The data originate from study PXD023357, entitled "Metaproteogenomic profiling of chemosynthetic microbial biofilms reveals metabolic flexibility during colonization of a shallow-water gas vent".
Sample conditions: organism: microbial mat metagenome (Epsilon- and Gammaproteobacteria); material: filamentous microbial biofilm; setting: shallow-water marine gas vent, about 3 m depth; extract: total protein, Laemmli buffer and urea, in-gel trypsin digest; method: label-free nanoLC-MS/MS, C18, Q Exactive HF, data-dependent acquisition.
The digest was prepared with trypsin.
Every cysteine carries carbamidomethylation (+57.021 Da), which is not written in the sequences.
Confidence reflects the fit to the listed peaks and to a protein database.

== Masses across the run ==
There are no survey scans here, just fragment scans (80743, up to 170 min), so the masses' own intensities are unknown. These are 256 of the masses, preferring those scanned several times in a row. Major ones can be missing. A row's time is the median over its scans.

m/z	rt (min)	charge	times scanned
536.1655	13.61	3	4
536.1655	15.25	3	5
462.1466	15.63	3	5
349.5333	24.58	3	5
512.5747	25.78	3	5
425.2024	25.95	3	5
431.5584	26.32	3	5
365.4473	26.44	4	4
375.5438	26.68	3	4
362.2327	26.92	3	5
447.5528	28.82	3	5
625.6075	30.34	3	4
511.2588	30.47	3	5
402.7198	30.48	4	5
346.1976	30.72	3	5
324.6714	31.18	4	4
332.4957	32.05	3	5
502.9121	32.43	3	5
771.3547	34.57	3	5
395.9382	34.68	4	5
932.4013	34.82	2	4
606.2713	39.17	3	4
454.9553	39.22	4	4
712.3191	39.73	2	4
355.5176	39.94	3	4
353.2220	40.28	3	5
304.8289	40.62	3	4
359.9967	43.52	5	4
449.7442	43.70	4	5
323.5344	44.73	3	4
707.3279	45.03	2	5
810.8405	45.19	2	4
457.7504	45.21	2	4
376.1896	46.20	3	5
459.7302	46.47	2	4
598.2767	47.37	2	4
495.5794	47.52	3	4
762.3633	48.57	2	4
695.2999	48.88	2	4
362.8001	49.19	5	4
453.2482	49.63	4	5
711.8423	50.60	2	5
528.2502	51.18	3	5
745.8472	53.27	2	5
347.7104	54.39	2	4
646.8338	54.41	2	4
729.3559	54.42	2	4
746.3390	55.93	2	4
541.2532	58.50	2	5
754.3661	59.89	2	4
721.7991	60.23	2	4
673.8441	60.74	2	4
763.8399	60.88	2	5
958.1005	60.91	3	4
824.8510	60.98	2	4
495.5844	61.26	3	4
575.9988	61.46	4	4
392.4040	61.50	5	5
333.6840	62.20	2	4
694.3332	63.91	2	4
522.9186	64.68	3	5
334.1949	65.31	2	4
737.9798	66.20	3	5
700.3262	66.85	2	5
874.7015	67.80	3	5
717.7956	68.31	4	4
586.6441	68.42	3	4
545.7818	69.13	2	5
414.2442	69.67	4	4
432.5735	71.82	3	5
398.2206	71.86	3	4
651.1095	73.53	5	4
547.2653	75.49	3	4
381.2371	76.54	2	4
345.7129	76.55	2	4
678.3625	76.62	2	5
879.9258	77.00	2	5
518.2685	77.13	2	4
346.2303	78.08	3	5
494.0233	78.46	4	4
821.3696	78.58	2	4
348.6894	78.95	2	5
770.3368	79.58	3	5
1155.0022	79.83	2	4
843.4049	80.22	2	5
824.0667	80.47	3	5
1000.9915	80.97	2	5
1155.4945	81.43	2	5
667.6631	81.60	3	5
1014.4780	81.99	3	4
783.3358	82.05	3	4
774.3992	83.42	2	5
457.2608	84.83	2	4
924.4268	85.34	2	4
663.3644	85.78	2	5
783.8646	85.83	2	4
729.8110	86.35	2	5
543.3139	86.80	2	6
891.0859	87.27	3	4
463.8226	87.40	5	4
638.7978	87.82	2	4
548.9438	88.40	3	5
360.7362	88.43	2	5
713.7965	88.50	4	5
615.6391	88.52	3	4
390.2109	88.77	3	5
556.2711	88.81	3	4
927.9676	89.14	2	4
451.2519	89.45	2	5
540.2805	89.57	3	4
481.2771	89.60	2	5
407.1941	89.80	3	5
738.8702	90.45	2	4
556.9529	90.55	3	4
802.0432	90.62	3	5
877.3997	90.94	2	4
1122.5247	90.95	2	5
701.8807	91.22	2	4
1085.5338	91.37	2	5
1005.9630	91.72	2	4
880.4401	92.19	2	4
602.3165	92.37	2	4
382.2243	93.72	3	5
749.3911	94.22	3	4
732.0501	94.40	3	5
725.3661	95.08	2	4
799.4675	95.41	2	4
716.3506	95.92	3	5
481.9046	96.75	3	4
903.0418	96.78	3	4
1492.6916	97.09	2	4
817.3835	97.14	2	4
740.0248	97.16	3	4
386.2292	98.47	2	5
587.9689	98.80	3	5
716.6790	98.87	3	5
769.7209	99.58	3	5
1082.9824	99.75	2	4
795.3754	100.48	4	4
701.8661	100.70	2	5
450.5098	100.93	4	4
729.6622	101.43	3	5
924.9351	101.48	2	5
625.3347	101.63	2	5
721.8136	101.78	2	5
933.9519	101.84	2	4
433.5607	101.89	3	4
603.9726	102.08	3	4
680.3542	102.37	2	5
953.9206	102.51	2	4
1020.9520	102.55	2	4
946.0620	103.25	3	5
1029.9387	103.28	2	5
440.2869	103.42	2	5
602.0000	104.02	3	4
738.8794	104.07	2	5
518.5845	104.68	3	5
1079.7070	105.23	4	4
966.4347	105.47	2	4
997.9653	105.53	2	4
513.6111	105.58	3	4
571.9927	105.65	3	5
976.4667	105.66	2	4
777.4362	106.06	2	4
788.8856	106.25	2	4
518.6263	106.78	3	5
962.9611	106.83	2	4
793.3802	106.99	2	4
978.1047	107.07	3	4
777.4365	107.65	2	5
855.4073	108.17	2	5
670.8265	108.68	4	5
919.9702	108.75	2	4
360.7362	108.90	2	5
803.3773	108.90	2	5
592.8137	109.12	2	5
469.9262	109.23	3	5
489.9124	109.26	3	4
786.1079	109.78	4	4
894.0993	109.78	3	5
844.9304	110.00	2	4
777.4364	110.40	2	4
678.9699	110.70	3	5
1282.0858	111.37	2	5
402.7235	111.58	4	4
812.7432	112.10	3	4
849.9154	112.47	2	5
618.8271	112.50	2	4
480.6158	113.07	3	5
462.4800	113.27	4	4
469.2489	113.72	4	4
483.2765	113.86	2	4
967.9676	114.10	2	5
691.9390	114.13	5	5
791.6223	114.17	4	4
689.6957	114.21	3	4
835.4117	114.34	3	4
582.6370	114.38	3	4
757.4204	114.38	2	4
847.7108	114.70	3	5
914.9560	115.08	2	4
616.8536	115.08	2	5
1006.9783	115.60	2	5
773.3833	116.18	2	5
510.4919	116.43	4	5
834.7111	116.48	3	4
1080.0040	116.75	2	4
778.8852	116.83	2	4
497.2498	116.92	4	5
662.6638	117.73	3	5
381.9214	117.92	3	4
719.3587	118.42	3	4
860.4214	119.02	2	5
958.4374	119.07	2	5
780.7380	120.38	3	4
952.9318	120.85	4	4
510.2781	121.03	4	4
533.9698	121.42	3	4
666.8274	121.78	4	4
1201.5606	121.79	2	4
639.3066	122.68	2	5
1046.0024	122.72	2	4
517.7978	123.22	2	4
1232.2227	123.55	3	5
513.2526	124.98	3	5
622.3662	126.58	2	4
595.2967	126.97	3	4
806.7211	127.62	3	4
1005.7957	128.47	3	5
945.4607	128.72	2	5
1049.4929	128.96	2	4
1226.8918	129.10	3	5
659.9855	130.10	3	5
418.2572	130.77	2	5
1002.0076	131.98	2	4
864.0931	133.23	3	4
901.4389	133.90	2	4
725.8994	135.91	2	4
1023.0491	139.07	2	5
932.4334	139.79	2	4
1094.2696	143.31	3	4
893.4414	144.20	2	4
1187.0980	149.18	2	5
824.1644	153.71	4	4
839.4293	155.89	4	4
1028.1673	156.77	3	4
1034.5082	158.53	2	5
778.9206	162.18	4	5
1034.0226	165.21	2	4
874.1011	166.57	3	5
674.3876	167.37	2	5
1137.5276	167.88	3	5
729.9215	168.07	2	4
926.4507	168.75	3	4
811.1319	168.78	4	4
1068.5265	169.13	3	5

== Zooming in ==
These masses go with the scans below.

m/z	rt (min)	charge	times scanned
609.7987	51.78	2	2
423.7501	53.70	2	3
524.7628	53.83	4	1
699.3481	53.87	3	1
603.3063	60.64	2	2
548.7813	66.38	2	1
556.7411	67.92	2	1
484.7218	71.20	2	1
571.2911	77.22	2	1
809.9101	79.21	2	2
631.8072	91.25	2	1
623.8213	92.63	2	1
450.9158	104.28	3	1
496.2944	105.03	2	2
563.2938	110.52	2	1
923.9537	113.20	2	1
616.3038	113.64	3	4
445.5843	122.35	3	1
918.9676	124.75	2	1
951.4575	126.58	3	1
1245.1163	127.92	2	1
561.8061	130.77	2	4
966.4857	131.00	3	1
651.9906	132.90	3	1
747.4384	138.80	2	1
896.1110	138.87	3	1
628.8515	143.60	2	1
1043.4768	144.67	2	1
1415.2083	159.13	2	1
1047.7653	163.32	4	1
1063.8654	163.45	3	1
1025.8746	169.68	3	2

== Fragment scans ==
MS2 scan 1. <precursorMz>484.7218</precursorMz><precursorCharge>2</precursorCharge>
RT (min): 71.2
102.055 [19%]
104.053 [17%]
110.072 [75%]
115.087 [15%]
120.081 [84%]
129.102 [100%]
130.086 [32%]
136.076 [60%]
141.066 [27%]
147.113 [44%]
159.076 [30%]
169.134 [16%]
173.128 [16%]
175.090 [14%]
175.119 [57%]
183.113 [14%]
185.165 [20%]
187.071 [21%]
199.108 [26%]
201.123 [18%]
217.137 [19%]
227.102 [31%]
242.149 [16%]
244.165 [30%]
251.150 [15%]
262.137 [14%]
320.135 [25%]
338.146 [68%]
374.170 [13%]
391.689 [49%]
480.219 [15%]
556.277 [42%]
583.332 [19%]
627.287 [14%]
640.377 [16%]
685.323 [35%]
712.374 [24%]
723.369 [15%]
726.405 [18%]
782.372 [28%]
Peak annotations: {"102.055": "E immonium", "120.081": "F immonium", "129.102": "y1-18", "130.086": "y1-17", "147.113": "y1", "159.076": "a2", "187.071": "b2", "262.137": "y2", "374.170": "internal-PEF", "391.689": "y6^2", "556.277": "y4", "685.323": "y5", "782.372": "y6"}
Possible peptides:
1. ADPEFFDK (prob. 85%)
2. anything else (prob. 15%)

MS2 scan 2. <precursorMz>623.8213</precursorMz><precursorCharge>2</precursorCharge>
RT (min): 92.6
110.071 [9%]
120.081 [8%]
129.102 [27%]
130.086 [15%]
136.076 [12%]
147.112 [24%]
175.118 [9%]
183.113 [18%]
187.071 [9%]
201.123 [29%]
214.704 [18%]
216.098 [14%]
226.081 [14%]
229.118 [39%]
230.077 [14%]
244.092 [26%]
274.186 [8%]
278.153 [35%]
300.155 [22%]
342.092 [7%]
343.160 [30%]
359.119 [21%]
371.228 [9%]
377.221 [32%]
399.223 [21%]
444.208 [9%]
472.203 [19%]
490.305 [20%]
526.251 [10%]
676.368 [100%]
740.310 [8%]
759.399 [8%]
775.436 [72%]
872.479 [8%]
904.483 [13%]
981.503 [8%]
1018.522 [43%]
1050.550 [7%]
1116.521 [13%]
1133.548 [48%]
Peak annotations: {"129.102": "y1-18", "130.086": "y1-17", "147.112": "y1", "187.071": "internal-GE", "201.123": "a2", "216.098": "internal-NE-28", "226.081": "internal-NE-18", "229.118": "b2", "230.077": "internal-DN", "244.092": "internal-NE", "278.153": "y2", "300.155": "internal-GEI", "343.160": "b3", "359.119": "internal-DNE", "377.221": "y3", "399.223": "internal-VGEI", "444.208": "a4", "472.203": "b4", "490.305": "y4", "676.368": "y6", "740.310": "b7-17", "775.436": "y7", "904.483": "y8", "1018.522": "y9", "1116.521": "y10-17", "1133.548": "y10"}
Possible peptides:
1. IDNEVGEIVMK (prob. 99%)

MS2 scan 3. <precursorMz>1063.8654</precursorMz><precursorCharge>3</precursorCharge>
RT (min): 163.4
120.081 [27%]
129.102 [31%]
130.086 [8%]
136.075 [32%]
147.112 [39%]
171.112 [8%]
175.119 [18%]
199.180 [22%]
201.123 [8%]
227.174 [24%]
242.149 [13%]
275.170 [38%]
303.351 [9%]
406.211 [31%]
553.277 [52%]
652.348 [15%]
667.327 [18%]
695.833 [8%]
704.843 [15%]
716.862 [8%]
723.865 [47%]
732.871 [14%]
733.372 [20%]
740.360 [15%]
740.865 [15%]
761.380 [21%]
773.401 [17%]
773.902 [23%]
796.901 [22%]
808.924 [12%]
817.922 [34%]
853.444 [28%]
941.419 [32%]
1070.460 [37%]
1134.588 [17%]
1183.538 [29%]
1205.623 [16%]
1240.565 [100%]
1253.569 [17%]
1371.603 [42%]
Peak annotations: {"120.081": "F immonium", "129.102": "y1-18", "130.086": "y1-17", "147.112": "y1", "171.112": "internal-VA", "199.180": "a2", "201.123": "y2-17", "227.174": "b2", "242.149": "internal-VAA", "275.170": "y3", "406.211": "y4", "553.277": "y5", "652.348": "y6", "723.865": "b16-18^2", "732.871": "b16^2", "733.372": "b16^2 iso1", "773.401": "b17-18^2", "773.902": "b17-18^2 iso1", "808.924": "b18-18^2", "817.922": "b18^2", "853.444": "b19^2", "941.419": "y8", "1070.460": "y9", "1134.588": "b12", "1183.538": "y10", "1205.623": "b13", "1240.565": "y11", "1371.603": "y12"}
Possible peptides:
1. IIAETGAGQHGVASATVAALMGLECEVFMGAK (prob. 75%)
2. VIAETGAGQHGVATATVAALMGLECEVFMGAK (prob. 20%)

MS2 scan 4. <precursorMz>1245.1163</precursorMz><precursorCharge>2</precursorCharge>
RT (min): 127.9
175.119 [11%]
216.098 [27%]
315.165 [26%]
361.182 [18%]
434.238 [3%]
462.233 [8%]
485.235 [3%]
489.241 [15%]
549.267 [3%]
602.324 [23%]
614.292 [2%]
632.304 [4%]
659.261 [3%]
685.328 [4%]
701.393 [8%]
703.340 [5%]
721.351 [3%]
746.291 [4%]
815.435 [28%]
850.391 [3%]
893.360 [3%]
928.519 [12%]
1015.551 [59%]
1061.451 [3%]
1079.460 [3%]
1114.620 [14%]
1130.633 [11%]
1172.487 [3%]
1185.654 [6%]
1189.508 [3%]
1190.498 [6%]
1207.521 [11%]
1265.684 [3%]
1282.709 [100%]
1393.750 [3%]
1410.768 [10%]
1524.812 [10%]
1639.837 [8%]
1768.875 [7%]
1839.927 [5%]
Peak annotations: {"175.119": "y1", "216.098": "b2", "315.165": "b3", "361.182": "y3", "434.238": "a4", "462.233": "b4", "489.241": "y4", "549.267": "b5", "602.324": "y5", "632.304": "b6-18", "701.393": "y6", "703.340": "b7-18", "721.351": "b7", "815.435": "y7", "850.391": "b8", "928.519": "y8", "1015.551": "y9", "1061.451": "b10-18", "1079.460": "b10", "1114.620": "y10", "1185.654": "y11", "1189.508": "b11-18", "1190.498": "b11-17", "1207.521": "b11", "1265.684": "y12-17", "1282.709": "y12", "1393.750": "y13-17", "1410.768": "y13", "1524.812": "y14", "1639.837": "y15", "1768.875": "y16", "1839.927": "y17"}
Possible peptides:
1. SQVFSTAEDNQPAVSINVLQGER (prob. 99%)

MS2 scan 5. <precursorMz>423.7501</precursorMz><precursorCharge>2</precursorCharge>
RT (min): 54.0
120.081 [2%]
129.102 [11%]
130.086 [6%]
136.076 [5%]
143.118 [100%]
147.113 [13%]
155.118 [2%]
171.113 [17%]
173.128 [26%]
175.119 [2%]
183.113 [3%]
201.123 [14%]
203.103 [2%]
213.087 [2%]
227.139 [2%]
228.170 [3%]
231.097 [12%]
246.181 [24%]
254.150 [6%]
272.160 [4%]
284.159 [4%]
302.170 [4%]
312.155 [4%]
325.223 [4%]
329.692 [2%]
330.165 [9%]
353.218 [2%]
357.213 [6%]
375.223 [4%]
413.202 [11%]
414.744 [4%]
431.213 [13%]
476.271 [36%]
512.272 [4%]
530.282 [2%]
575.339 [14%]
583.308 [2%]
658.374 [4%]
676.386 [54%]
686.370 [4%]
Peak annotations: {"129.102": "y1-18", "130.086": "y1-17", "143.118": "a2", "147.113": "y1", "171.113": "b2", "173.128": "internal-TV-28", "183.113": "internal-TV-18", "201.123": "internal-TV", "203.103": "internal-TE-28", "213.087": "internal-TE-18", "228.170": "y2-18", "231.097": "internal-TE", "246.181": "y2", "254.150": "b3-18", "272.160": "b3", "284.159": "internal-TVT-18", "302.170": "internal-TVT", "312.155": "internal-VTE-18", "329.692": "y6-18^2", "330.165": "internal-VTE", "353.218": "b4-18", "357.213": "y3-18", "375.223": "y3", "414.744": "prec-18^2", "431.213": "internal-TVTE", "476.271": "y4", "575.339": "y5", "583.308": "b6-18", "658.374": "y6-18", "676.386": "y6"}
Possible peptides:
1. GITVTEVK (prob. 45%)
2. GLTVTEVK (prob. 45%)

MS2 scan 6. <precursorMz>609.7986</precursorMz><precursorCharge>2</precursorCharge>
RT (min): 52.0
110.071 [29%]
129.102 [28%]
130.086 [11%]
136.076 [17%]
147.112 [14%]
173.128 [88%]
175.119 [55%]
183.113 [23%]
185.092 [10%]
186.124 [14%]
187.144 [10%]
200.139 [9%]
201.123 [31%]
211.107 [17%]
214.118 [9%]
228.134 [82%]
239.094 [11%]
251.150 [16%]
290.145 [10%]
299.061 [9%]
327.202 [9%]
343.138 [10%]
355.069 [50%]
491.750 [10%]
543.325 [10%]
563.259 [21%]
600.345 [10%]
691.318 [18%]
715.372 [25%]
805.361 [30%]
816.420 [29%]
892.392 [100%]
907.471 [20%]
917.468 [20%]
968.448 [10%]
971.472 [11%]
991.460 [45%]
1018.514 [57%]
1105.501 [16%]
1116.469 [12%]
Peak annotations: {"175.119": "y1", "186.124": "internal-NV-28", "200.139": "a2", "211.107": "b2-17", "214.118": "internal-NV", "228.134": "b2", "290.145": "y2", "327.202": "b3", "563.259": "y4", "691.318": "y5", "805.361": "y6", "892.392": "y7", "991.460": "y8", "1105.501": "y9"}
Possible peptides:
1. LNVSNQCIDR (prob. 99%)

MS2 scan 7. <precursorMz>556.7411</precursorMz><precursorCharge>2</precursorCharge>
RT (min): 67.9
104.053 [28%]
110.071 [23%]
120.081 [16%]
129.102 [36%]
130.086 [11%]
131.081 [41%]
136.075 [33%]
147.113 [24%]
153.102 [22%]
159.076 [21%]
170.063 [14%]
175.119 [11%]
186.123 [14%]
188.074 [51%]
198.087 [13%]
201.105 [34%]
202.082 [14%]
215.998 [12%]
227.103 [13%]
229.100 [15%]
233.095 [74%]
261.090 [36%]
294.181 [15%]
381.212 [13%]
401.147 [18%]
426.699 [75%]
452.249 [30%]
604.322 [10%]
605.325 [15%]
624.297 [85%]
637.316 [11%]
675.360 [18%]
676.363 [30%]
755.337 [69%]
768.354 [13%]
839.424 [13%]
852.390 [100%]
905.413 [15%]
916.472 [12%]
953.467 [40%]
Peak annotations: {"104.053": "M immonium", "120.081": "F immonium", "129.102": "y1-18", "130.086": "y1-17", "131.081": "internal-AS-28", "147.113": "y1", "159.076": "internal-AS", "201.105": "internal-PM-28", "227.103": "internal-EP", "229.100": "internal-PM", "233.095": "a2", "261.090": "b2", "294.181": "y2", "381.212": "y3", "401.147": "internal-PMGD", "426.699": "y8^2", "452.249": "y4", "624.297": "y6", "755.337": "y7", "852.390": "y8"}
Possible peptides:
1. MEPMGDASFK (prob. 99%)

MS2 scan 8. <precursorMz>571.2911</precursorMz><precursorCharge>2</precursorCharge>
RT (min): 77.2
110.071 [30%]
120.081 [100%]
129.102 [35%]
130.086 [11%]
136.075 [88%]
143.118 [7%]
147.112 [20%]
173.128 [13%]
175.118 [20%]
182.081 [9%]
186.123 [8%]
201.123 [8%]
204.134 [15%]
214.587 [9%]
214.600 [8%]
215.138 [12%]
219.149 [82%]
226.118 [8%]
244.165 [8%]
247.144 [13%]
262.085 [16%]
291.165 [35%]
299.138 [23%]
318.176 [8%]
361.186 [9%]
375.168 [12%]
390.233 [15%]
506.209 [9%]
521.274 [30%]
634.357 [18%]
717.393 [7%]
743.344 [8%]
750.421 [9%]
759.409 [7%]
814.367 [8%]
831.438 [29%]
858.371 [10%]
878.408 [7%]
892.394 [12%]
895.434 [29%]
Peak annotations: {"120.081": "F immonium", "129.102": "y1-18", "130.086": "y1-17", "147.112": "y1", "186.123": "y2-18", "204.134": "y2", "219.149": "a2", "247.144": "b2", "262.085": "internal-NM(ox)", "291.165": "y3", "361.186": "b3", "375.168": "internal-NM(ox)I", "390.233": "y4", "506.209": "internal-NM(ox)IM", "521.274": "y5", "634.357": "y6", "717.393": "y7-64", "831.438": "y8-64", "878.408": "y8-17", "895.434": "y8"}
Possible peptides:
1. FVNM(ox)IMVSGK (prob. 75%)
2. FVNM(ox)LMVSGK (prob. 25%)

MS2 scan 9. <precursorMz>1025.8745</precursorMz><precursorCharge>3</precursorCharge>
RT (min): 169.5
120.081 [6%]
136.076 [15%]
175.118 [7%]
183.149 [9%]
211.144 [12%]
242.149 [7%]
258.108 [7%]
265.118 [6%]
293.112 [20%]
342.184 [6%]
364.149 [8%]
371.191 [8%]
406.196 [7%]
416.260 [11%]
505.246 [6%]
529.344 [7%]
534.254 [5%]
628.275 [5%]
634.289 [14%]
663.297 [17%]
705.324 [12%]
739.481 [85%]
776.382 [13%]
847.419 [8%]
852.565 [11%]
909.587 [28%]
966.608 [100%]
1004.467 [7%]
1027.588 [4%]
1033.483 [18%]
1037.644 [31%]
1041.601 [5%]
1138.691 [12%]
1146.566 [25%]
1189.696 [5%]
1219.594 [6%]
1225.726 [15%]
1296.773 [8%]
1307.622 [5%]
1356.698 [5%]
Peak annotations: no ion series assigned
Possible peptides: no confident match

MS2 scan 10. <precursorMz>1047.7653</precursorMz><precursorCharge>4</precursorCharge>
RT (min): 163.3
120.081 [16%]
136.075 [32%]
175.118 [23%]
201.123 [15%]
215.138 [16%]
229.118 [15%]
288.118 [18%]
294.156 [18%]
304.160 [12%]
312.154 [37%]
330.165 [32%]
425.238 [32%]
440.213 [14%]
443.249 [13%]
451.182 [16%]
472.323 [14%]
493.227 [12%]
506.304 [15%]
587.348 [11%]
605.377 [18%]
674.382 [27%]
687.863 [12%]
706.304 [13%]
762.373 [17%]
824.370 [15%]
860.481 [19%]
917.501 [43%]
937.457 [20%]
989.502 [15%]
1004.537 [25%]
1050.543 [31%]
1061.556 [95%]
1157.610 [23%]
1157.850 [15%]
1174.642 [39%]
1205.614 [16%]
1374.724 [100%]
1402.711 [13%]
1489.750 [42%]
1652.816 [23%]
Peak annotations: no ion series assigned
Possible peptides: no reliable match

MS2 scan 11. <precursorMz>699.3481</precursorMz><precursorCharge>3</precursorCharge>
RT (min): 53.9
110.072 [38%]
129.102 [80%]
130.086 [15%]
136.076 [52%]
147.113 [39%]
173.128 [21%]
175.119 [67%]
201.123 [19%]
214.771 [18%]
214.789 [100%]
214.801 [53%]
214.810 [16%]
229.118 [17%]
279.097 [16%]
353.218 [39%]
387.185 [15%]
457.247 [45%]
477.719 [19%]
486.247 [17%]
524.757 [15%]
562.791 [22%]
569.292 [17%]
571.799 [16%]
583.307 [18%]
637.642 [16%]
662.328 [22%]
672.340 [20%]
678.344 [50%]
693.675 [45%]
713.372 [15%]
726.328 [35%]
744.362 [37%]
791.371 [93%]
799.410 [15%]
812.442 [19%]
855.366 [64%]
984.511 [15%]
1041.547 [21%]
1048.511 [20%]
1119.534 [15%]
Peak annotations: {"110.072": "H immonium", "136.076": "Y immonium", "175.119": "y1", "387.185": "internal-GTVE", "457.247": "b8^2", "477.719": "y7^2", "486.247": "b4", "562.791": "b11-18^2", "571.799": "b11^2", "637.642": "y16^3", "662.328": "y5-64", "693.675": "prec-17^3", "713.372": "b6", "726.328": "y5", "791.371": "y6-64", "812.442": "b7", "855.366": "y6", "984.511": "b9", "1041.547": "b10", "1048.511": "prec^2"}
Possible peptides:
1. KGHYLNVTAGTVEEM(ox)M(ox)KR (prob. 99%)

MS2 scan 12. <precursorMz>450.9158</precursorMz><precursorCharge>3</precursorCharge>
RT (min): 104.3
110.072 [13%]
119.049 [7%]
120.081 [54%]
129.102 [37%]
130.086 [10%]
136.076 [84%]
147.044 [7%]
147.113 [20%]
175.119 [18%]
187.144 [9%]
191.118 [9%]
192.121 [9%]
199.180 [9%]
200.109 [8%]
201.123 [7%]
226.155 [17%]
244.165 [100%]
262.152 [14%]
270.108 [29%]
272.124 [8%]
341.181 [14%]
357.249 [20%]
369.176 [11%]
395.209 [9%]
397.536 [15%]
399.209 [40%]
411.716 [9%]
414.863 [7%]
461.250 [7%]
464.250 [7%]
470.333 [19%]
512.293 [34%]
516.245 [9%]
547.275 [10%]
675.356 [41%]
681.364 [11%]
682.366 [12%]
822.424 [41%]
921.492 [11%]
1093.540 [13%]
Peak annotations: {"120.081": "F immonium", "129.102": "y1-18", "130.086": "y1-17", "147.113": "y1", "226.155": "y2-18", "244.165": "y2", "357.249": "y3", "470.333": "y4"}
Possible peptides:
1. M(ox)EFKDTLLLPK (prob. 55%)
2. M(ox)DFKETLLLPK (prob. 35%)

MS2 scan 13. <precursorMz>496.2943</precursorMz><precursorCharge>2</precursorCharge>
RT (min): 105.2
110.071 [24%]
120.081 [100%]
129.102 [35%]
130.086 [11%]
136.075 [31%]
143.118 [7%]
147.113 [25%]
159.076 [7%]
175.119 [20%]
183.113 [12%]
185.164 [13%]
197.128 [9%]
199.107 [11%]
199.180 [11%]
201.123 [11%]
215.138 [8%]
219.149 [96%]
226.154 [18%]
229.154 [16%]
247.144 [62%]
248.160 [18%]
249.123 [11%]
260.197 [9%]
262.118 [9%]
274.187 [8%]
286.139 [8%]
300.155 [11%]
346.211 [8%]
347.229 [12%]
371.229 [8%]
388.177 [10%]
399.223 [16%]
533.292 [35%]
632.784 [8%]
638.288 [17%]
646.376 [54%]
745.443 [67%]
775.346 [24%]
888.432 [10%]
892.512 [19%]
Peak annotations: no ion series assigned
Possible peptides: none found

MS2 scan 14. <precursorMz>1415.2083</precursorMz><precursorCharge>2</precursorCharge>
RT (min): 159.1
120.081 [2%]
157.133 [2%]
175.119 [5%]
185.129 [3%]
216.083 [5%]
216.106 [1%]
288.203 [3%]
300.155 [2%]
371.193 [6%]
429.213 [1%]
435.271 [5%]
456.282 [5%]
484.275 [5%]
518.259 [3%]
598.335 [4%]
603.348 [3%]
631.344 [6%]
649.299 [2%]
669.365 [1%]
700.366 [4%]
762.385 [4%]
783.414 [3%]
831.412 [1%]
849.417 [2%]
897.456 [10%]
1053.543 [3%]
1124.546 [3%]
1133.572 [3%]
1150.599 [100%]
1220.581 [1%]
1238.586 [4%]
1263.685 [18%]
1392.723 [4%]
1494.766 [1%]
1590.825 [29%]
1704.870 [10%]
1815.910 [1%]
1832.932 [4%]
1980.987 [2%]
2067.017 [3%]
Peak annotations: {"120.081": "F immonium", "157.133": "a2", "175.119": "y1", "185.129": "b2", "288.203": "y2", "300.155": "internal-LEG", "371.193": "b4", "435.271": "y3", "456.282": "a5", "484.275": "b5", "598.335": "y4", "603.348": "a6", "631.344": "b6", "669.365": "y5", "762.385": "b7", "783.414": "y6", "831.412": "b8-18", "849.417": "b8", "897.456": "y7", "1053.543": "y9", "1124.546": "b10", "1133.572": "y10-17", "1150.599": "y10", "1220.581": "b11-18", "1238.586": "b11", "1263.685": "y11", "1392.723": "y12", "1590.825": "y14", "1704.870": "y15", "1815.910": "y16-17", "1832.932": "y16", "2067.017": "y18"}
Possible peptides:
1. ALEGIFMSFQNPTEIPGVNNAYFLR as its M+1 isotope (prob. 99%)

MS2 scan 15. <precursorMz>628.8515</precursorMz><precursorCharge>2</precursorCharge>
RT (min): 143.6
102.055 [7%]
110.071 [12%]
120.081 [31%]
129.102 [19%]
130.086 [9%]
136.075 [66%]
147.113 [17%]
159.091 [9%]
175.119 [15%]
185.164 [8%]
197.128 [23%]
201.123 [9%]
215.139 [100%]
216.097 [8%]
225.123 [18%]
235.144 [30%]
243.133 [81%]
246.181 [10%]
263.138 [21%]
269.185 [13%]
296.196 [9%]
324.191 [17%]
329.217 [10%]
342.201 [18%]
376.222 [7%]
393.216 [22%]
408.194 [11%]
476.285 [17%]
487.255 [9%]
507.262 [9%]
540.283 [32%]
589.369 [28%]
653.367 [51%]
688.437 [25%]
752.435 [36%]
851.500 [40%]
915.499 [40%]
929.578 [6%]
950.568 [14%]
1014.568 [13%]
Peak annotations: {"102.055": "a1", "120.081": "F immonium", "129.102": "y1-18", "130.086": "y1-17", "136.075": "Y immonium", "147.113": "y1", "215.139": "a2", "225.123": "b2-18", "235.144": "internal-VY-28", "243.133": "b2", "246.181": "y2", "263.138": "internal-VY", "324.191": "b3-18", "329.217": "y3-64", "342.201": "b3", "376.222": "internal-LVY", "393.216": "y3", "408.194": "internal-LFM(ox)", "476.285": "y4-64", "487.255": "b4-18", "507.262": "internal-VLFM(ox)", "540.283": "y4", "589.369": "y5-64", "653.367": "y5", "688.437": "y6-64", "752.435": "y6", "851.500": "y7-64", "915.499": "y7", "950.568": "y8-64", "1014.568": "y8"}
Possible peptides:
1. ELVYVLFM(ox)VK (prob. 99%)

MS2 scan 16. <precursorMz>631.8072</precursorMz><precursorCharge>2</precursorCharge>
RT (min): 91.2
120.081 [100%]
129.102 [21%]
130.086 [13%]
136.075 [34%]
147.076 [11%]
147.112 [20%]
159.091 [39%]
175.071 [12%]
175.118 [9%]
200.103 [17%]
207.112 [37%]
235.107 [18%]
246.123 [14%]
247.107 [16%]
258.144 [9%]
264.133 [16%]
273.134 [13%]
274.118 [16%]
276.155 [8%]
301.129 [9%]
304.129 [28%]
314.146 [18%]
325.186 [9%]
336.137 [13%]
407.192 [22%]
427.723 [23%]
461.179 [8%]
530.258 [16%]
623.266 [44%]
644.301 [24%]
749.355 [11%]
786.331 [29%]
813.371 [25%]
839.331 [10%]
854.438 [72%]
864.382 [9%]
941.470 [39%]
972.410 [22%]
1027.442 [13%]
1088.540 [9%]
Peak annotations: {"120.081": "F immonium", "129.102": "y1-18", "130.086": "y1-17", "136.075": "Y immonium", "147.076": "a2", "147.112": "y1", "175.071": "b2", "207.112": "internal-SF-28", "235.107": "internal-SF", "304.129": "b3-18", "325.186": "internal-PIN", "427.723": "y7^2", "530.258": "y4", "644.301": "y5", "854.438": "y7", "941.470": "y8", "1088.540": "y9"}
Possible peptides:
1. SSFSPINYGYK (prob. 99%)
Probably co-isolated: QYWYTDMEK, 2+, precursor 632.27. Ions: y2 276.155, y3 407.192, y5 623.266, y6 786.331, y7 972.410

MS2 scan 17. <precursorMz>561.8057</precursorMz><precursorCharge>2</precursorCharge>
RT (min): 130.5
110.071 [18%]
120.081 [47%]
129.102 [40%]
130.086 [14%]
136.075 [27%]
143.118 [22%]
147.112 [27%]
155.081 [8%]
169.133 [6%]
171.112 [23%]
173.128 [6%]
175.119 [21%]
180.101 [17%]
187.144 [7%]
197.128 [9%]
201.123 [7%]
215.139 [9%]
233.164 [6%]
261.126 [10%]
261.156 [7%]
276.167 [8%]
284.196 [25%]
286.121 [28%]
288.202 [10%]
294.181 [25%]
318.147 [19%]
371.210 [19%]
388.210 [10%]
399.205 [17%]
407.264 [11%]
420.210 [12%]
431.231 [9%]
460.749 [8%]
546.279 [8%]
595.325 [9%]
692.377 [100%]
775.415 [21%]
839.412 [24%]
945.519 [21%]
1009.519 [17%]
Peak annotations: {"120.081": "F immonium", "129.102": "y1-18", "130.086": "y1-17", "143.118": "a2", "147.112": "y1", "155.081": "internal-PG", "171.112": "b2", "261.126": "internal-IM(ox)", "284.196": "b3", "286.121": "internal-PGM", "294.181": "y2", "318.147": "internal-GIM(ox)", "388.210": "y7-64^2", "399.205": "internal-PGMI", "407.264": "y3", "420.210": "y7^2", "431.231": "b4", "595.325": "y5", "692.377": "y6", "775.415": "y7-64", "839.412": "y7", "945.519": "y9-64", "1009.519": "y9"}
Possible peptides:
1. IGIM(ox)PGMIFK (prob. 99%)

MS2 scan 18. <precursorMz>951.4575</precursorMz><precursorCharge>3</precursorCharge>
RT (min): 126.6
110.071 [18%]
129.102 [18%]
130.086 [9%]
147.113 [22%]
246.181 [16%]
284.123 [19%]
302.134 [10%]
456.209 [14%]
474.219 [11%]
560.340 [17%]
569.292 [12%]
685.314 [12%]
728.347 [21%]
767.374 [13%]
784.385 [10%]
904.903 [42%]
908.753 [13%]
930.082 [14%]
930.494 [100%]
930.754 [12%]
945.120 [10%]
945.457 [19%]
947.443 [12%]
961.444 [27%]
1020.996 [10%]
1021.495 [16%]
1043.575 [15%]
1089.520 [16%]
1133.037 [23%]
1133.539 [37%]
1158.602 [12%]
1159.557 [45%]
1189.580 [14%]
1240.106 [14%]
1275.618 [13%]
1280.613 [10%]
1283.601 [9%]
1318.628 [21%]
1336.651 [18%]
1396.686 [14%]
Peak annotations: no ion series assigned
Possible peptides: unknown

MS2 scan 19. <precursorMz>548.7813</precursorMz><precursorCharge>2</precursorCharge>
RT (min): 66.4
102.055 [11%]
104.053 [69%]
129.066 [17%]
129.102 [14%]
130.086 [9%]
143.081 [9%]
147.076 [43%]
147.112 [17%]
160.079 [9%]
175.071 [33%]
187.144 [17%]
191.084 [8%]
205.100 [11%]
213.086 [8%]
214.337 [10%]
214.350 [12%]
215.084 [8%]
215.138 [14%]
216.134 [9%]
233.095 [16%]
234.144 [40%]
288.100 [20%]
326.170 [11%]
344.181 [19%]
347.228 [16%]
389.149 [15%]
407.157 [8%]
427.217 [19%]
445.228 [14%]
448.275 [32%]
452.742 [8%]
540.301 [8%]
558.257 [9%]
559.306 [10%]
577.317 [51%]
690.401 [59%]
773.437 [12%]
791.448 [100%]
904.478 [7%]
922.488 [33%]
Peak annotations: {"102.055": "E immonium", "104.053": "M immonium", "129.102": "y1-18", "130.086": "y1-17", "147.076": "a2", "147.112": "y1", "175.071": "b2", "187.144": "internal-TI-28", "205.100": "internal-MT-28", "215.084": "internal-MT-18", "215.138": "internal-TI", "216.134": "y2-18", "233.095": "internal-MT", "234.144": "y2", "288.100": "b3-18", "326.170": "internal-TIE-18", "344.181": "internal-TIE", "347.228": "y3", "389.149": "b4-18", "407.157": "b4", "445.228": "internal-TIET", "448.275": "y4", "452.742": "y8-18^2", "559.306": "y5-18", "577.317": "y5", "690.401": "y6", "773.437": "y7-18", "791.448": "y7", "904.478": "y8-18", "922.488": "y8"}
Possible peptides:
1. SSMTIETISK (prob. 99%)

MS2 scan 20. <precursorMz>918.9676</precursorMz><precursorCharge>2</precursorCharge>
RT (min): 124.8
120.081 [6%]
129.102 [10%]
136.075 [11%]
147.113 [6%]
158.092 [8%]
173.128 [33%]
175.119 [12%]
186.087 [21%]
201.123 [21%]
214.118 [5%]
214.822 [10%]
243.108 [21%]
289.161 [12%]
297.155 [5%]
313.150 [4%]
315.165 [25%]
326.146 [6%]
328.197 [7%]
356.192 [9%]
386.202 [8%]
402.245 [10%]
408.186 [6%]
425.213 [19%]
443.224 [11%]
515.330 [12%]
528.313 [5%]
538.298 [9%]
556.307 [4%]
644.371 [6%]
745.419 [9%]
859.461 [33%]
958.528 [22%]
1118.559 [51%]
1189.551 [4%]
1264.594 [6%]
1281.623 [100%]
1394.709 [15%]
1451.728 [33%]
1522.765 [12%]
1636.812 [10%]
Peak annotations: {"136.075": "Y immonium", "158.092": "y1-17", "173.128": "a2", "175.119": "y1", "186.087": "internal-NA", "201.123": "b2", "214.118": "internal-VN", "243.108": "internal-NAG", "289.161": "y2", "297.155": "b3-18", "315.165": "b3", "356.192": "internal-NAGI", "386.202": "b4", "402.245": "y3", "425.213": "b5-18", "443.224": "b5", "515.330": "y4", "528.313": "a6", "538.298": "b6-18", "556.307": "b6", "644.371": "y5", "745.419": "y6", "859.461": "y7", "958.528": "y8", "1118.559": "y9", "1264.594": "y10-17", "1281.623": "y10", "1394.709": "y11", "1451.728": "y12", "1522.765": "y13", "1636.812": "y14"}
Possible peptides:
1. TVNAGIYCVNTELLNR (prob. 99%)

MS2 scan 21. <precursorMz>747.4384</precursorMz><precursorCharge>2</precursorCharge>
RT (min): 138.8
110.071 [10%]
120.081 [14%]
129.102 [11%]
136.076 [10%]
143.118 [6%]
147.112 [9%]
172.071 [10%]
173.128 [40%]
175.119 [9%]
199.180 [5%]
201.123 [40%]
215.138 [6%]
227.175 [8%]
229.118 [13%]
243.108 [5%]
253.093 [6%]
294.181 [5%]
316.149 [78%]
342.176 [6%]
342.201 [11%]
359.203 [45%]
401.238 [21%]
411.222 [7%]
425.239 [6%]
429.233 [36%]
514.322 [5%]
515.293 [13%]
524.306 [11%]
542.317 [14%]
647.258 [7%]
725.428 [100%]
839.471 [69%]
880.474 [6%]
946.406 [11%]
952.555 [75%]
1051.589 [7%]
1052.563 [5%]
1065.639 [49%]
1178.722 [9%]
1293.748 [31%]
Peak annotations: {"173.128": "a2", "175.119": "y1", "199.180": "internal-II-28", "201.123": "b2", "227.175": "internal-II", "229.118": "internal-DI", "316.149": "b3", "342.176": "y3-17", "342.201": "internal-DII", "359.203": "y3", "401.238": "a4", "411.222": "b4-18", "429.233": "b4", "514.322": "a5", "515.293": "y5", "524.306": "b5-18", "542.317": "b5", "725.428": "y7", "839.471": "y8", "952.555": "y9", "1065.639": "y10", "1178.722": "y11", "1293.748": "y12"}
Possible peptides:
1. TVDIILNPLGVPSR (prob. 99%)
Probably co-isolated: HM(ox)FTNLADIETAYAEAVTVK, 3+, precursor 747.37. Ions: y1 147.112, b5 647.258, y8 880.474, b8 946.406, y10 1052.563

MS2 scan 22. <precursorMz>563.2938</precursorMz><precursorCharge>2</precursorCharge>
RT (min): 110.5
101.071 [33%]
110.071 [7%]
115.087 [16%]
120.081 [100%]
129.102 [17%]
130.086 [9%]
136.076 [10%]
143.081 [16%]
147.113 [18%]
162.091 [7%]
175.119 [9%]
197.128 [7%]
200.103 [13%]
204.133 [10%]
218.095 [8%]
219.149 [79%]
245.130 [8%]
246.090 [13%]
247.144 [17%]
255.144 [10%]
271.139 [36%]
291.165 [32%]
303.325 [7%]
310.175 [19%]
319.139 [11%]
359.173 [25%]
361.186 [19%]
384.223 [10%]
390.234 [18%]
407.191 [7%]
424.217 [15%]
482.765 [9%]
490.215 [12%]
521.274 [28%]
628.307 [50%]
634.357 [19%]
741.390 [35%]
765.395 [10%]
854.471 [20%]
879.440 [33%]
Peak annotations: {"120.081": "F immonium", "129.102": "y1-18", "130.086": "y1-17", "147.113": "y1", "204.133": "y2", "218.095": "internal-NM-28", "219.149": "a2", "245.130": "internal-MI", "246.090": "internal-NM", "247.144": "b2", "291.165": "y3", "359.173": "internal-NMI", "361.186": "b3", "390.234": "y4", "490.215": "internal-NMIM", "521.274": "y5", "634.357": "y6", "765.395": "y7", "879.440": "y8"}
Possible peptides:
1. FVNMIMVSGK (prob. 75%)
2. FVNMLMVSGK (prob. 25%)

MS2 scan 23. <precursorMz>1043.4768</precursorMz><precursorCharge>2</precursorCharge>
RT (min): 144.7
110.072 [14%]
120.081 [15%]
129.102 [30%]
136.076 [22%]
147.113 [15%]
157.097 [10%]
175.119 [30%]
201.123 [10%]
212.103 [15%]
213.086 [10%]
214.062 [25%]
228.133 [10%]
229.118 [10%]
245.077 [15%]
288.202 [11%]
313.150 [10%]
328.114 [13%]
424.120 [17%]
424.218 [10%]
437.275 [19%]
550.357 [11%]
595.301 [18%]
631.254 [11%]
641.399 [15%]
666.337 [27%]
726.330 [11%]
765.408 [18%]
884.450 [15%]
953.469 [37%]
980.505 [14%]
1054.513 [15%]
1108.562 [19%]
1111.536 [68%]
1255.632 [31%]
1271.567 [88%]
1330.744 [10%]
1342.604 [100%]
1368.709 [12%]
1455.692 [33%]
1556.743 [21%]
Peak annotations: {"120.081": "F immonium", "129.102": "a2", "157.097": "b2", "175.119": "y1", "201.123": "internal-VE-28", "229.118": "internal-VE", "245.077": "internal-ED", "288.202": "y2", "595.301": "y4", "631.254": "b6", "666.337": "y5", "726.330": "b7-18", "765.408": "y6", "953.469": "y8", "1054.513": "y9", "1111.536": "y10", "1271.567": "y11", "1342.604": "y12", "1455.692": "y13", "1556.743": "y14"}
Possible peptides:
1. GVEDETLACGTGMVACFIR (prob. 99%)

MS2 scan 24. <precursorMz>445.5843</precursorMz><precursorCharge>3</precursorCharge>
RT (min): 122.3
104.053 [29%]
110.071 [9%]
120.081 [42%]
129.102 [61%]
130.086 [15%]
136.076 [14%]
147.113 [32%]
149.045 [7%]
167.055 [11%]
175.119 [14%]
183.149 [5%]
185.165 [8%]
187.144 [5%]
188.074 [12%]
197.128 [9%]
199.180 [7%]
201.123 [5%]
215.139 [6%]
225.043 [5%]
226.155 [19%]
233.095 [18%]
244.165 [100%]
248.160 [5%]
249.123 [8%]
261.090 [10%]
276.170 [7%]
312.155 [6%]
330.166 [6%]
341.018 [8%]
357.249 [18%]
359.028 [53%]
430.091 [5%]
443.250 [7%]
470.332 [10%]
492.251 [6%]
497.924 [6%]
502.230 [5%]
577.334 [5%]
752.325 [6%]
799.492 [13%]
Peak annotations: {"104.053": "M immonium", "120.081": "F immonium", "129.102": "y1-18", "130.086": "y1-17", "147.113": "y1", "187.144": "internal-TL-28", "197.128": "internal-TL-18", "215.139": "internal-TL", "226.155": "y2-18", "233.095": "a2", "244.165": "y2", "261.090": "b2", "276.170": "internal-FK", "312.155": "internal-DTL-18", "330.166": "internal-DTL", "357.249": "y3", "443.250": "internal-DTLL", "470.332": "y4", "752.325": "b6", "799.492": "y7"}
Possible peptides:
1. MEFKDTLLLPK (prob. 99%)

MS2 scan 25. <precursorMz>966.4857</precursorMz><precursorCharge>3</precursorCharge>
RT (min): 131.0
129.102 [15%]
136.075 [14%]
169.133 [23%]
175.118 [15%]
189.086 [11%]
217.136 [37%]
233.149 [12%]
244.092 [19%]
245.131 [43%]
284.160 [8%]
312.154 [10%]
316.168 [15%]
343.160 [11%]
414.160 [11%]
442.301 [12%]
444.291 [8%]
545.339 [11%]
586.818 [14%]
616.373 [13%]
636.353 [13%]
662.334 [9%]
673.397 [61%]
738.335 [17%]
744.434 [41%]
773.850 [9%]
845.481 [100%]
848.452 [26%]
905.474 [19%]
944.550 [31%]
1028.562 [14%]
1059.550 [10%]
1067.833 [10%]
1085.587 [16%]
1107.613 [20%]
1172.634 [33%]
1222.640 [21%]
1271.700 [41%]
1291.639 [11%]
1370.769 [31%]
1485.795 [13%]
Peak annotations: {"136.075": "Y immonium", "175.118": "y1", "217.136": "a2", "245.131": "b2", "312.154": "internal-PVD", "316.168": "b3", "444.291": "y4", "545.339": "y5", "616.373": "y6", "673.397": "y7", "744.434": "y8", "845.481": "y9", "944.550": "y10"}
Possible peptides:
1. IMAPVDN(deam)GYKTDEQLEFVTAGATGLVR as its M+1 isotope (prob. 80%)
2. IMAPVDNGYKTDEQ(deam)LEFVTAGATGLVR as its M+1 isotope (prob. 5%)

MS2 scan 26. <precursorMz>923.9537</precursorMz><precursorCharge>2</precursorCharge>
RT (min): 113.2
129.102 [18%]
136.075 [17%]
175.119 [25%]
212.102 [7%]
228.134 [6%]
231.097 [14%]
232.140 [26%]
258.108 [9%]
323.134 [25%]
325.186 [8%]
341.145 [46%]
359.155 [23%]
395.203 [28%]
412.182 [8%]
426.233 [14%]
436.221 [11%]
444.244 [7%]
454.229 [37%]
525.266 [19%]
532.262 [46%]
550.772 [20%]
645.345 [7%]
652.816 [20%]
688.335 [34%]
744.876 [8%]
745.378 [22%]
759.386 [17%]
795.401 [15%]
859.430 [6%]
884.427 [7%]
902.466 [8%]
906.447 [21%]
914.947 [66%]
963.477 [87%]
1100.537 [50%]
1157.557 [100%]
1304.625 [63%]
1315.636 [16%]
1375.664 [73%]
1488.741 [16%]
Peak annotations: {"136.075": "Y immonium", "175.119": "y1", "228.134": "internal-NI", "232.140": "y2", "258.108": "b3", "341.145": "b4-18", "359.155": "b4", "395.203": "y3", "454.229": "b5-18", "525.266": "b6-18", "532.262": "y4", "550.772": "y9^2", "645.345": "y5", "652.816": "y11^2", "688.335": "y12^2", "744.876": "y13^2", "759.386": "y6", "795.401": "y14^2", "859.430": "y16^2", "884.427": "b9", "906.447": "y7", "914.947": "prec-18^2", "963.477": "y8", "1100.537": "y9", "1157.557": "y10", "1304.625": "y11", "1315.636": "b13", "1375.664": "y12", "1488.741": "y13"}
Possible peptides:
1. EGATIAFGHGFNIHYGR (prob. 99%)

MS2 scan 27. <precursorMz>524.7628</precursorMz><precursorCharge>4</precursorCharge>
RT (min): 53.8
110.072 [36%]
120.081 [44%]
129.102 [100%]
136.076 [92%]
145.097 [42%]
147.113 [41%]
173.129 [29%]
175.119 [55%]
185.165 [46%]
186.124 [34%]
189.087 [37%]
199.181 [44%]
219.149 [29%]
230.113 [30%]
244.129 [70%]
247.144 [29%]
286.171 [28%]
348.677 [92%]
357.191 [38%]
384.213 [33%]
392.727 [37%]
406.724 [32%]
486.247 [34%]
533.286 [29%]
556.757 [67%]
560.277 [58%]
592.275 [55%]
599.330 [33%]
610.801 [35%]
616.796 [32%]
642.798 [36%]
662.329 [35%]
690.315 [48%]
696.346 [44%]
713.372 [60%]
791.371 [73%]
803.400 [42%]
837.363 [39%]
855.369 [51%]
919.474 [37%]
Same neutral mass as scan 11, in a different charge state and at about the same time. The peaks in common include that scan's b4, b6, y1 and y6.
Peak annotations: {"110.072": "H immonium", "136.076": "Y immonium", "175.119": "y1", "186.124": "b2", "230.113": "internal-TAG", "348.677": "b6-17^2", "357.191": "b6^2", "406.724": "b7^2", "486.247": "b4", "533.286": "y4-64", "556.757": "y9^2", "560.277": "y10-64^2", "592.275": "y10^2", "599.330": "b5", "610.801": "y11-64^2", "642.798": "y11^2", "662.329": "y5-64", "696.346": "b6-17", "713.372": "b6", "791.371": "y6-64", "837.363": "y6-18", "855.369": "y6"}
Possible peptides:
1. KGHYLNVTAGTVEEM(ox)M(ox)KR (prob. 99%)

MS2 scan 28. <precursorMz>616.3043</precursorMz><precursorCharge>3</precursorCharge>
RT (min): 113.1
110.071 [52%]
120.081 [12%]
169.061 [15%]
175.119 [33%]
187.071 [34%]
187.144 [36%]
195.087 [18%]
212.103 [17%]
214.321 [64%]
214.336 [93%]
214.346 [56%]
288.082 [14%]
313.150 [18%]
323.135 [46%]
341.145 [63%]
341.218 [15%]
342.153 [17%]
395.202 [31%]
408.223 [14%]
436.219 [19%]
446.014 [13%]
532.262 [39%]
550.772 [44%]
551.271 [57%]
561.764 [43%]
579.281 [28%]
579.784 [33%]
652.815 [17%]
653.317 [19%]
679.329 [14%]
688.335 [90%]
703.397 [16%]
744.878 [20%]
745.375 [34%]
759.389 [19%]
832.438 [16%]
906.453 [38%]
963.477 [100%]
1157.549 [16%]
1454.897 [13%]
The same neutral mass as scan 26, in a different charge state and at about the same time. The peaks in common include scan 26's y6, y7, y8, y9^2, y10, y11^2, y12^2 and y13^2.
Peak annotations: {"110.071": "H immonium", "120.081": "F immonium", "169.061": "b2-18", "175.119": "y1", "187.071": "b2", "195.087": "internal-GH", "341.145": "b4-18", "342.153": "internal-FGH", "395.202": "y3", "532.262": "y4", "550.772": "y9^2", "551.271": "y9^2 iso1", "579.281": "y10^2", "579.784": "y10^2 iso1", "652.815": "y11^2", "653.317": "y11^2 iso1", "688.335": "y12^2", "744.878": "y13^2", "745.375": "y13^2 iso1", "759.389": "y6", "906.453": "y7", "963.477": "y8", "1157.549": "y10"}
Possible peptides:
1. EGATIAFGHGFNIHYGR (prob. 99%)

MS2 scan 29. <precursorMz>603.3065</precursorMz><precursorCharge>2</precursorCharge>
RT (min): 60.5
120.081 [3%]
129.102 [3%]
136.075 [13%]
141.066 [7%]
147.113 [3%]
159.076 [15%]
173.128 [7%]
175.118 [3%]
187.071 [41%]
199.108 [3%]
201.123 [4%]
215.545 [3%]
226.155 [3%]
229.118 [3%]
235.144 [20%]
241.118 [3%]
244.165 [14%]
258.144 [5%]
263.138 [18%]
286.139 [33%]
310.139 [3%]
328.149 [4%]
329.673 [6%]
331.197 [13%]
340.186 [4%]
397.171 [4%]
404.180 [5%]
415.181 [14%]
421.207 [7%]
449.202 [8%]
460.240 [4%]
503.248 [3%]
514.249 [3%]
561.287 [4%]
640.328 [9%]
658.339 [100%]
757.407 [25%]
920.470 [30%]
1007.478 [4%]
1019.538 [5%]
Peak annotations: {"129.102": "y1-18", "136.075": "Y immonium", "147.113": "y1", "159.076": "a2", "187.071": "b2", "199.108": "internal-PT", "201.123": "internal-EV-28", "226.155": "y2-18", "229.118": "internal-EV", "235.144": "internal-VY-28", "244.165": "y2", "258.144": "a3", "263.138": "internal-VY", "286.139": "b3", "310.139": "internal-PTE-18", "328.149": "internal-PTE", "329.673": "y6^2", "331.197": "y3", "415.181": "internal-PTES", "421.207": "a4", "449.202": "b4", "460.240": "y4", "561.287": "y5", "640.328": "y6-18", "658.339": "y6", "757.407": "y7", "920.470": "y8", "1019.538": "y9"}
Possible peptides:
1. GEVYVPTESPK (prob. 99%)

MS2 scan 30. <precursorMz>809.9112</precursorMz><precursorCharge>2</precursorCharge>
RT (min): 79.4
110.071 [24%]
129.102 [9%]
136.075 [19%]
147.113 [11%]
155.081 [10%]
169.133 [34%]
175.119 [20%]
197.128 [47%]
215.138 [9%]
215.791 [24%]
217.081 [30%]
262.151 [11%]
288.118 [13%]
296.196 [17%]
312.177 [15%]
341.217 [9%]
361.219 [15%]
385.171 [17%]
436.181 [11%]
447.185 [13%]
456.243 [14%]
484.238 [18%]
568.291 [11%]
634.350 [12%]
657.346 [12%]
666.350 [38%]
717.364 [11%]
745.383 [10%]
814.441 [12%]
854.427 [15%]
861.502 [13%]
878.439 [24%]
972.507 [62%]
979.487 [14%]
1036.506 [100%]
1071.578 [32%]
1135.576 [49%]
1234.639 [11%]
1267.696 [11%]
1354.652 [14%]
Peak annotations: {"169.133": "internal-PV-28", "175.119": "y1", "197.128": "internal-PV", "217.081": "b2", "262.151": "y2", "288.118": "b3", "296.196": "internal-PVV", "361.219": "y3", "385.171": "b4", "456.243": "a5", "484.238": "b5", "568.291": "y11^2", "634.350": "y13-64^2", "666.350": "y13^2", "814.441": "y8-64", "878.439": "y8", "972.507": "y10-64", "979.487": "y9", "1036.506": "y10", "1071.578": "y11-64", "1135.576": "y11", "1234.639": "y12", "1267.696": "y13-64"}
Possible peptides:
1. TDAPVVGTGM(ox)EAIVSR (prob. 99%)

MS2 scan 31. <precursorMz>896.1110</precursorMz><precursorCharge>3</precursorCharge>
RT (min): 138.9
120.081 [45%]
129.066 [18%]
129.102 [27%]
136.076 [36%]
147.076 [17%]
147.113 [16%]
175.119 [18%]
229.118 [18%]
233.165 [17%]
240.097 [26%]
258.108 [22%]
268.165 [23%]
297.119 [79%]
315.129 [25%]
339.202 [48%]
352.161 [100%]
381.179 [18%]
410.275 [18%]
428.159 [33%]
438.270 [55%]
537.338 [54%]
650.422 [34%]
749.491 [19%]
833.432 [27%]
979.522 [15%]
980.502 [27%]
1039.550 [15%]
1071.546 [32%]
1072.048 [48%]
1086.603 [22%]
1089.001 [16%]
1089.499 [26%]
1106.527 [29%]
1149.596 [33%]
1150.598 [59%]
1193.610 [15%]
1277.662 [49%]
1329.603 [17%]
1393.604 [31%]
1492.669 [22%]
Peak annotations: {"129.102": "y1-18", "136.076": "Y immonium", "147.113": "y1", "240.097": "b2-18", "258.108": "b2", "268.165": "internal-PGL", "297.119": "b3-18", "315.129": "b3", "339.202": "internal-PGLA", "381.179": "y3", "428.159": "b4-18", "438.270": "internal-PGLAV", "537.338": "internal-PGLAVV", "1039.550": "y21-64^2", "1071.546": "y21^2", "1072.048": "y21^2 iso1", "1089.499": "y10-17", "1106.527": "y10", "1329.603": "y13-64", "1393.604": "y13", "1492.669": "y14"}
Possible peptides:
1. EQGMVPGLAVVIVGDDPASHAYVSM(ox)K (prob. 90%)

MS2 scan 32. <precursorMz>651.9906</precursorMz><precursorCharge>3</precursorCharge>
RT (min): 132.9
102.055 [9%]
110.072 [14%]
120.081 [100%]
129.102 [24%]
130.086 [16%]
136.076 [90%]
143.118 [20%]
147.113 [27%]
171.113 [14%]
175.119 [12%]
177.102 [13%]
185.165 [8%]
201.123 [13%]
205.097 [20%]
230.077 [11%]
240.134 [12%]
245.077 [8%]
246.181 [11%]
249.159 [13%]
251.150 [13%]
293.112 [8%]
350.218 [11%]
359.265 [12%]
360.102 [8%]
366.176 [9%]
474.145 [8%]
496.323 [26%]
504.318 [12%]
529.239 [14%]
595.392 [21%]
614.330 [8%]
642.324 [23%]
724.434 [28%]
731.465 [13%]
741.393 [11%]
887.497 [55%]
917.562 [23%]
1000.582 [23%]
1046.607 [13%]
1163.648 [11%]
Peak annotations: {"102.055": "E immonium", "110.072": "H immonium", "120.081": "F immonium", "129.102": "y1-18", "130.086": "y1-17", "136.076": "Y immonium", "143.118": "internal-GL-28", "147.113": "y1", "171.113": "internal-GL", "177.102": "a2", "205.097": "b2", "230.077": "internal-ND", "245.077": "internal-DE", "246.181": "y2", "251.150": "internal-HI", "293.112": "internal-EY", "350.218": "internal-VHI", "359.265": "y3", "360.102": "internal-DDE", "366.176": "internal-EVH", "474.145": "internal-NDDE", "496.323": "y4", "529.239": "b5-18", "595.392": "y5", "724.434": "y6", "887.497": "y7", "1000.582": "y8", "1163.648": "y9"}
Possible peptides:
1. FGLNDDEYLYEVHIVK (prob. 99%)

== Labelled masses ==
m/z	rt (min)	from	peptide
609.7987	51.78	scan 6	LNVSNQCIDR
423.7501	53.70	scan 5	GITVTEVK (I or L uncertain)
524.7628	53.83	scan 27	KGHYLNVTAGTVEEM(ox)M(ox)KR
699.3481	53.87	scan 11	KGHYLNVTAGTVEEM(ox)M(ox)KR
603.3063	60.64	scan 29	GEVYVPTESPK
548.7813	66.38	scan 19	SSMTIETISK
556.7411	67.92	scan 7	MEPMGDASFK
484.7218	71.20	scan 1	ADPEFFDK
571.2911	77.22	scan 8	FVNM(ox)IMVSGK (I or L uncertain)
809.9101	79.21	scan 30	TDAPVVGTGM(ox)EAIVSR
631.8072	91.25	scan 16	SSFSPINYGYK
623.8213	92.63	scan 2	IDNEVGEIVMK
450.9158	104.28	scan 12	M(ox)EFKDTLLLPK (uncertain)
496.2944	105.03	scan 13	unlabelled
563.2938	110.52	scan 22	FVNMIMVSGK (I or L uncertain)
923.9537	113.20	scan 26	EGATIAFGHGFNIHYGR
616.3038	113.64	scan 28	EGATIAFGHGFNIHYGR
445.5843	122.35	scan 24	MEFKDTLLLPK
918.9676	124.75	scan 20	TVNAGIYCVNTELLNR
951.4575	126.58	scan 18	unlabelled
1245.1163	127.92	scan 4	SQVFSTAEDNQPAVSINVLQGER
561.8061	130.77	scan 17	IGIM(ox)PGMIFK
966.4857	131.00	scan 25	IMAPVDN(deam)GYKTDEQLEFVTAGATGLVR as its M+1 isotope (uncertain)
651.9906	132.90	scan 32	FGLNDDEYLYEVHIVK
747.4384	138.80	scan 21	TVDIILNPLGVPSR
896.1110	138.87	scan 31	EQGMVPGLAVVIVGDDPASHAYVSM(ox)K
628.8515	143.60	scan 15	ELVYVLFM(ox)VK
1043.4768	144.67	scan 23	GVEDETLACGTGMVACFIR
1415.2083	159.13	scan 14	ALEGIFMSFQNPTEIPGVNNAYFLR as its M+1 isotope
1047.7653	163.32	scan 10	unlabelled
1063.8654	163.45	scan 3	IIAETGAGQHGVASATVAALMGLECEVFMGAK (uncertain)
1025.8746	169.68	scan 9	unlabelled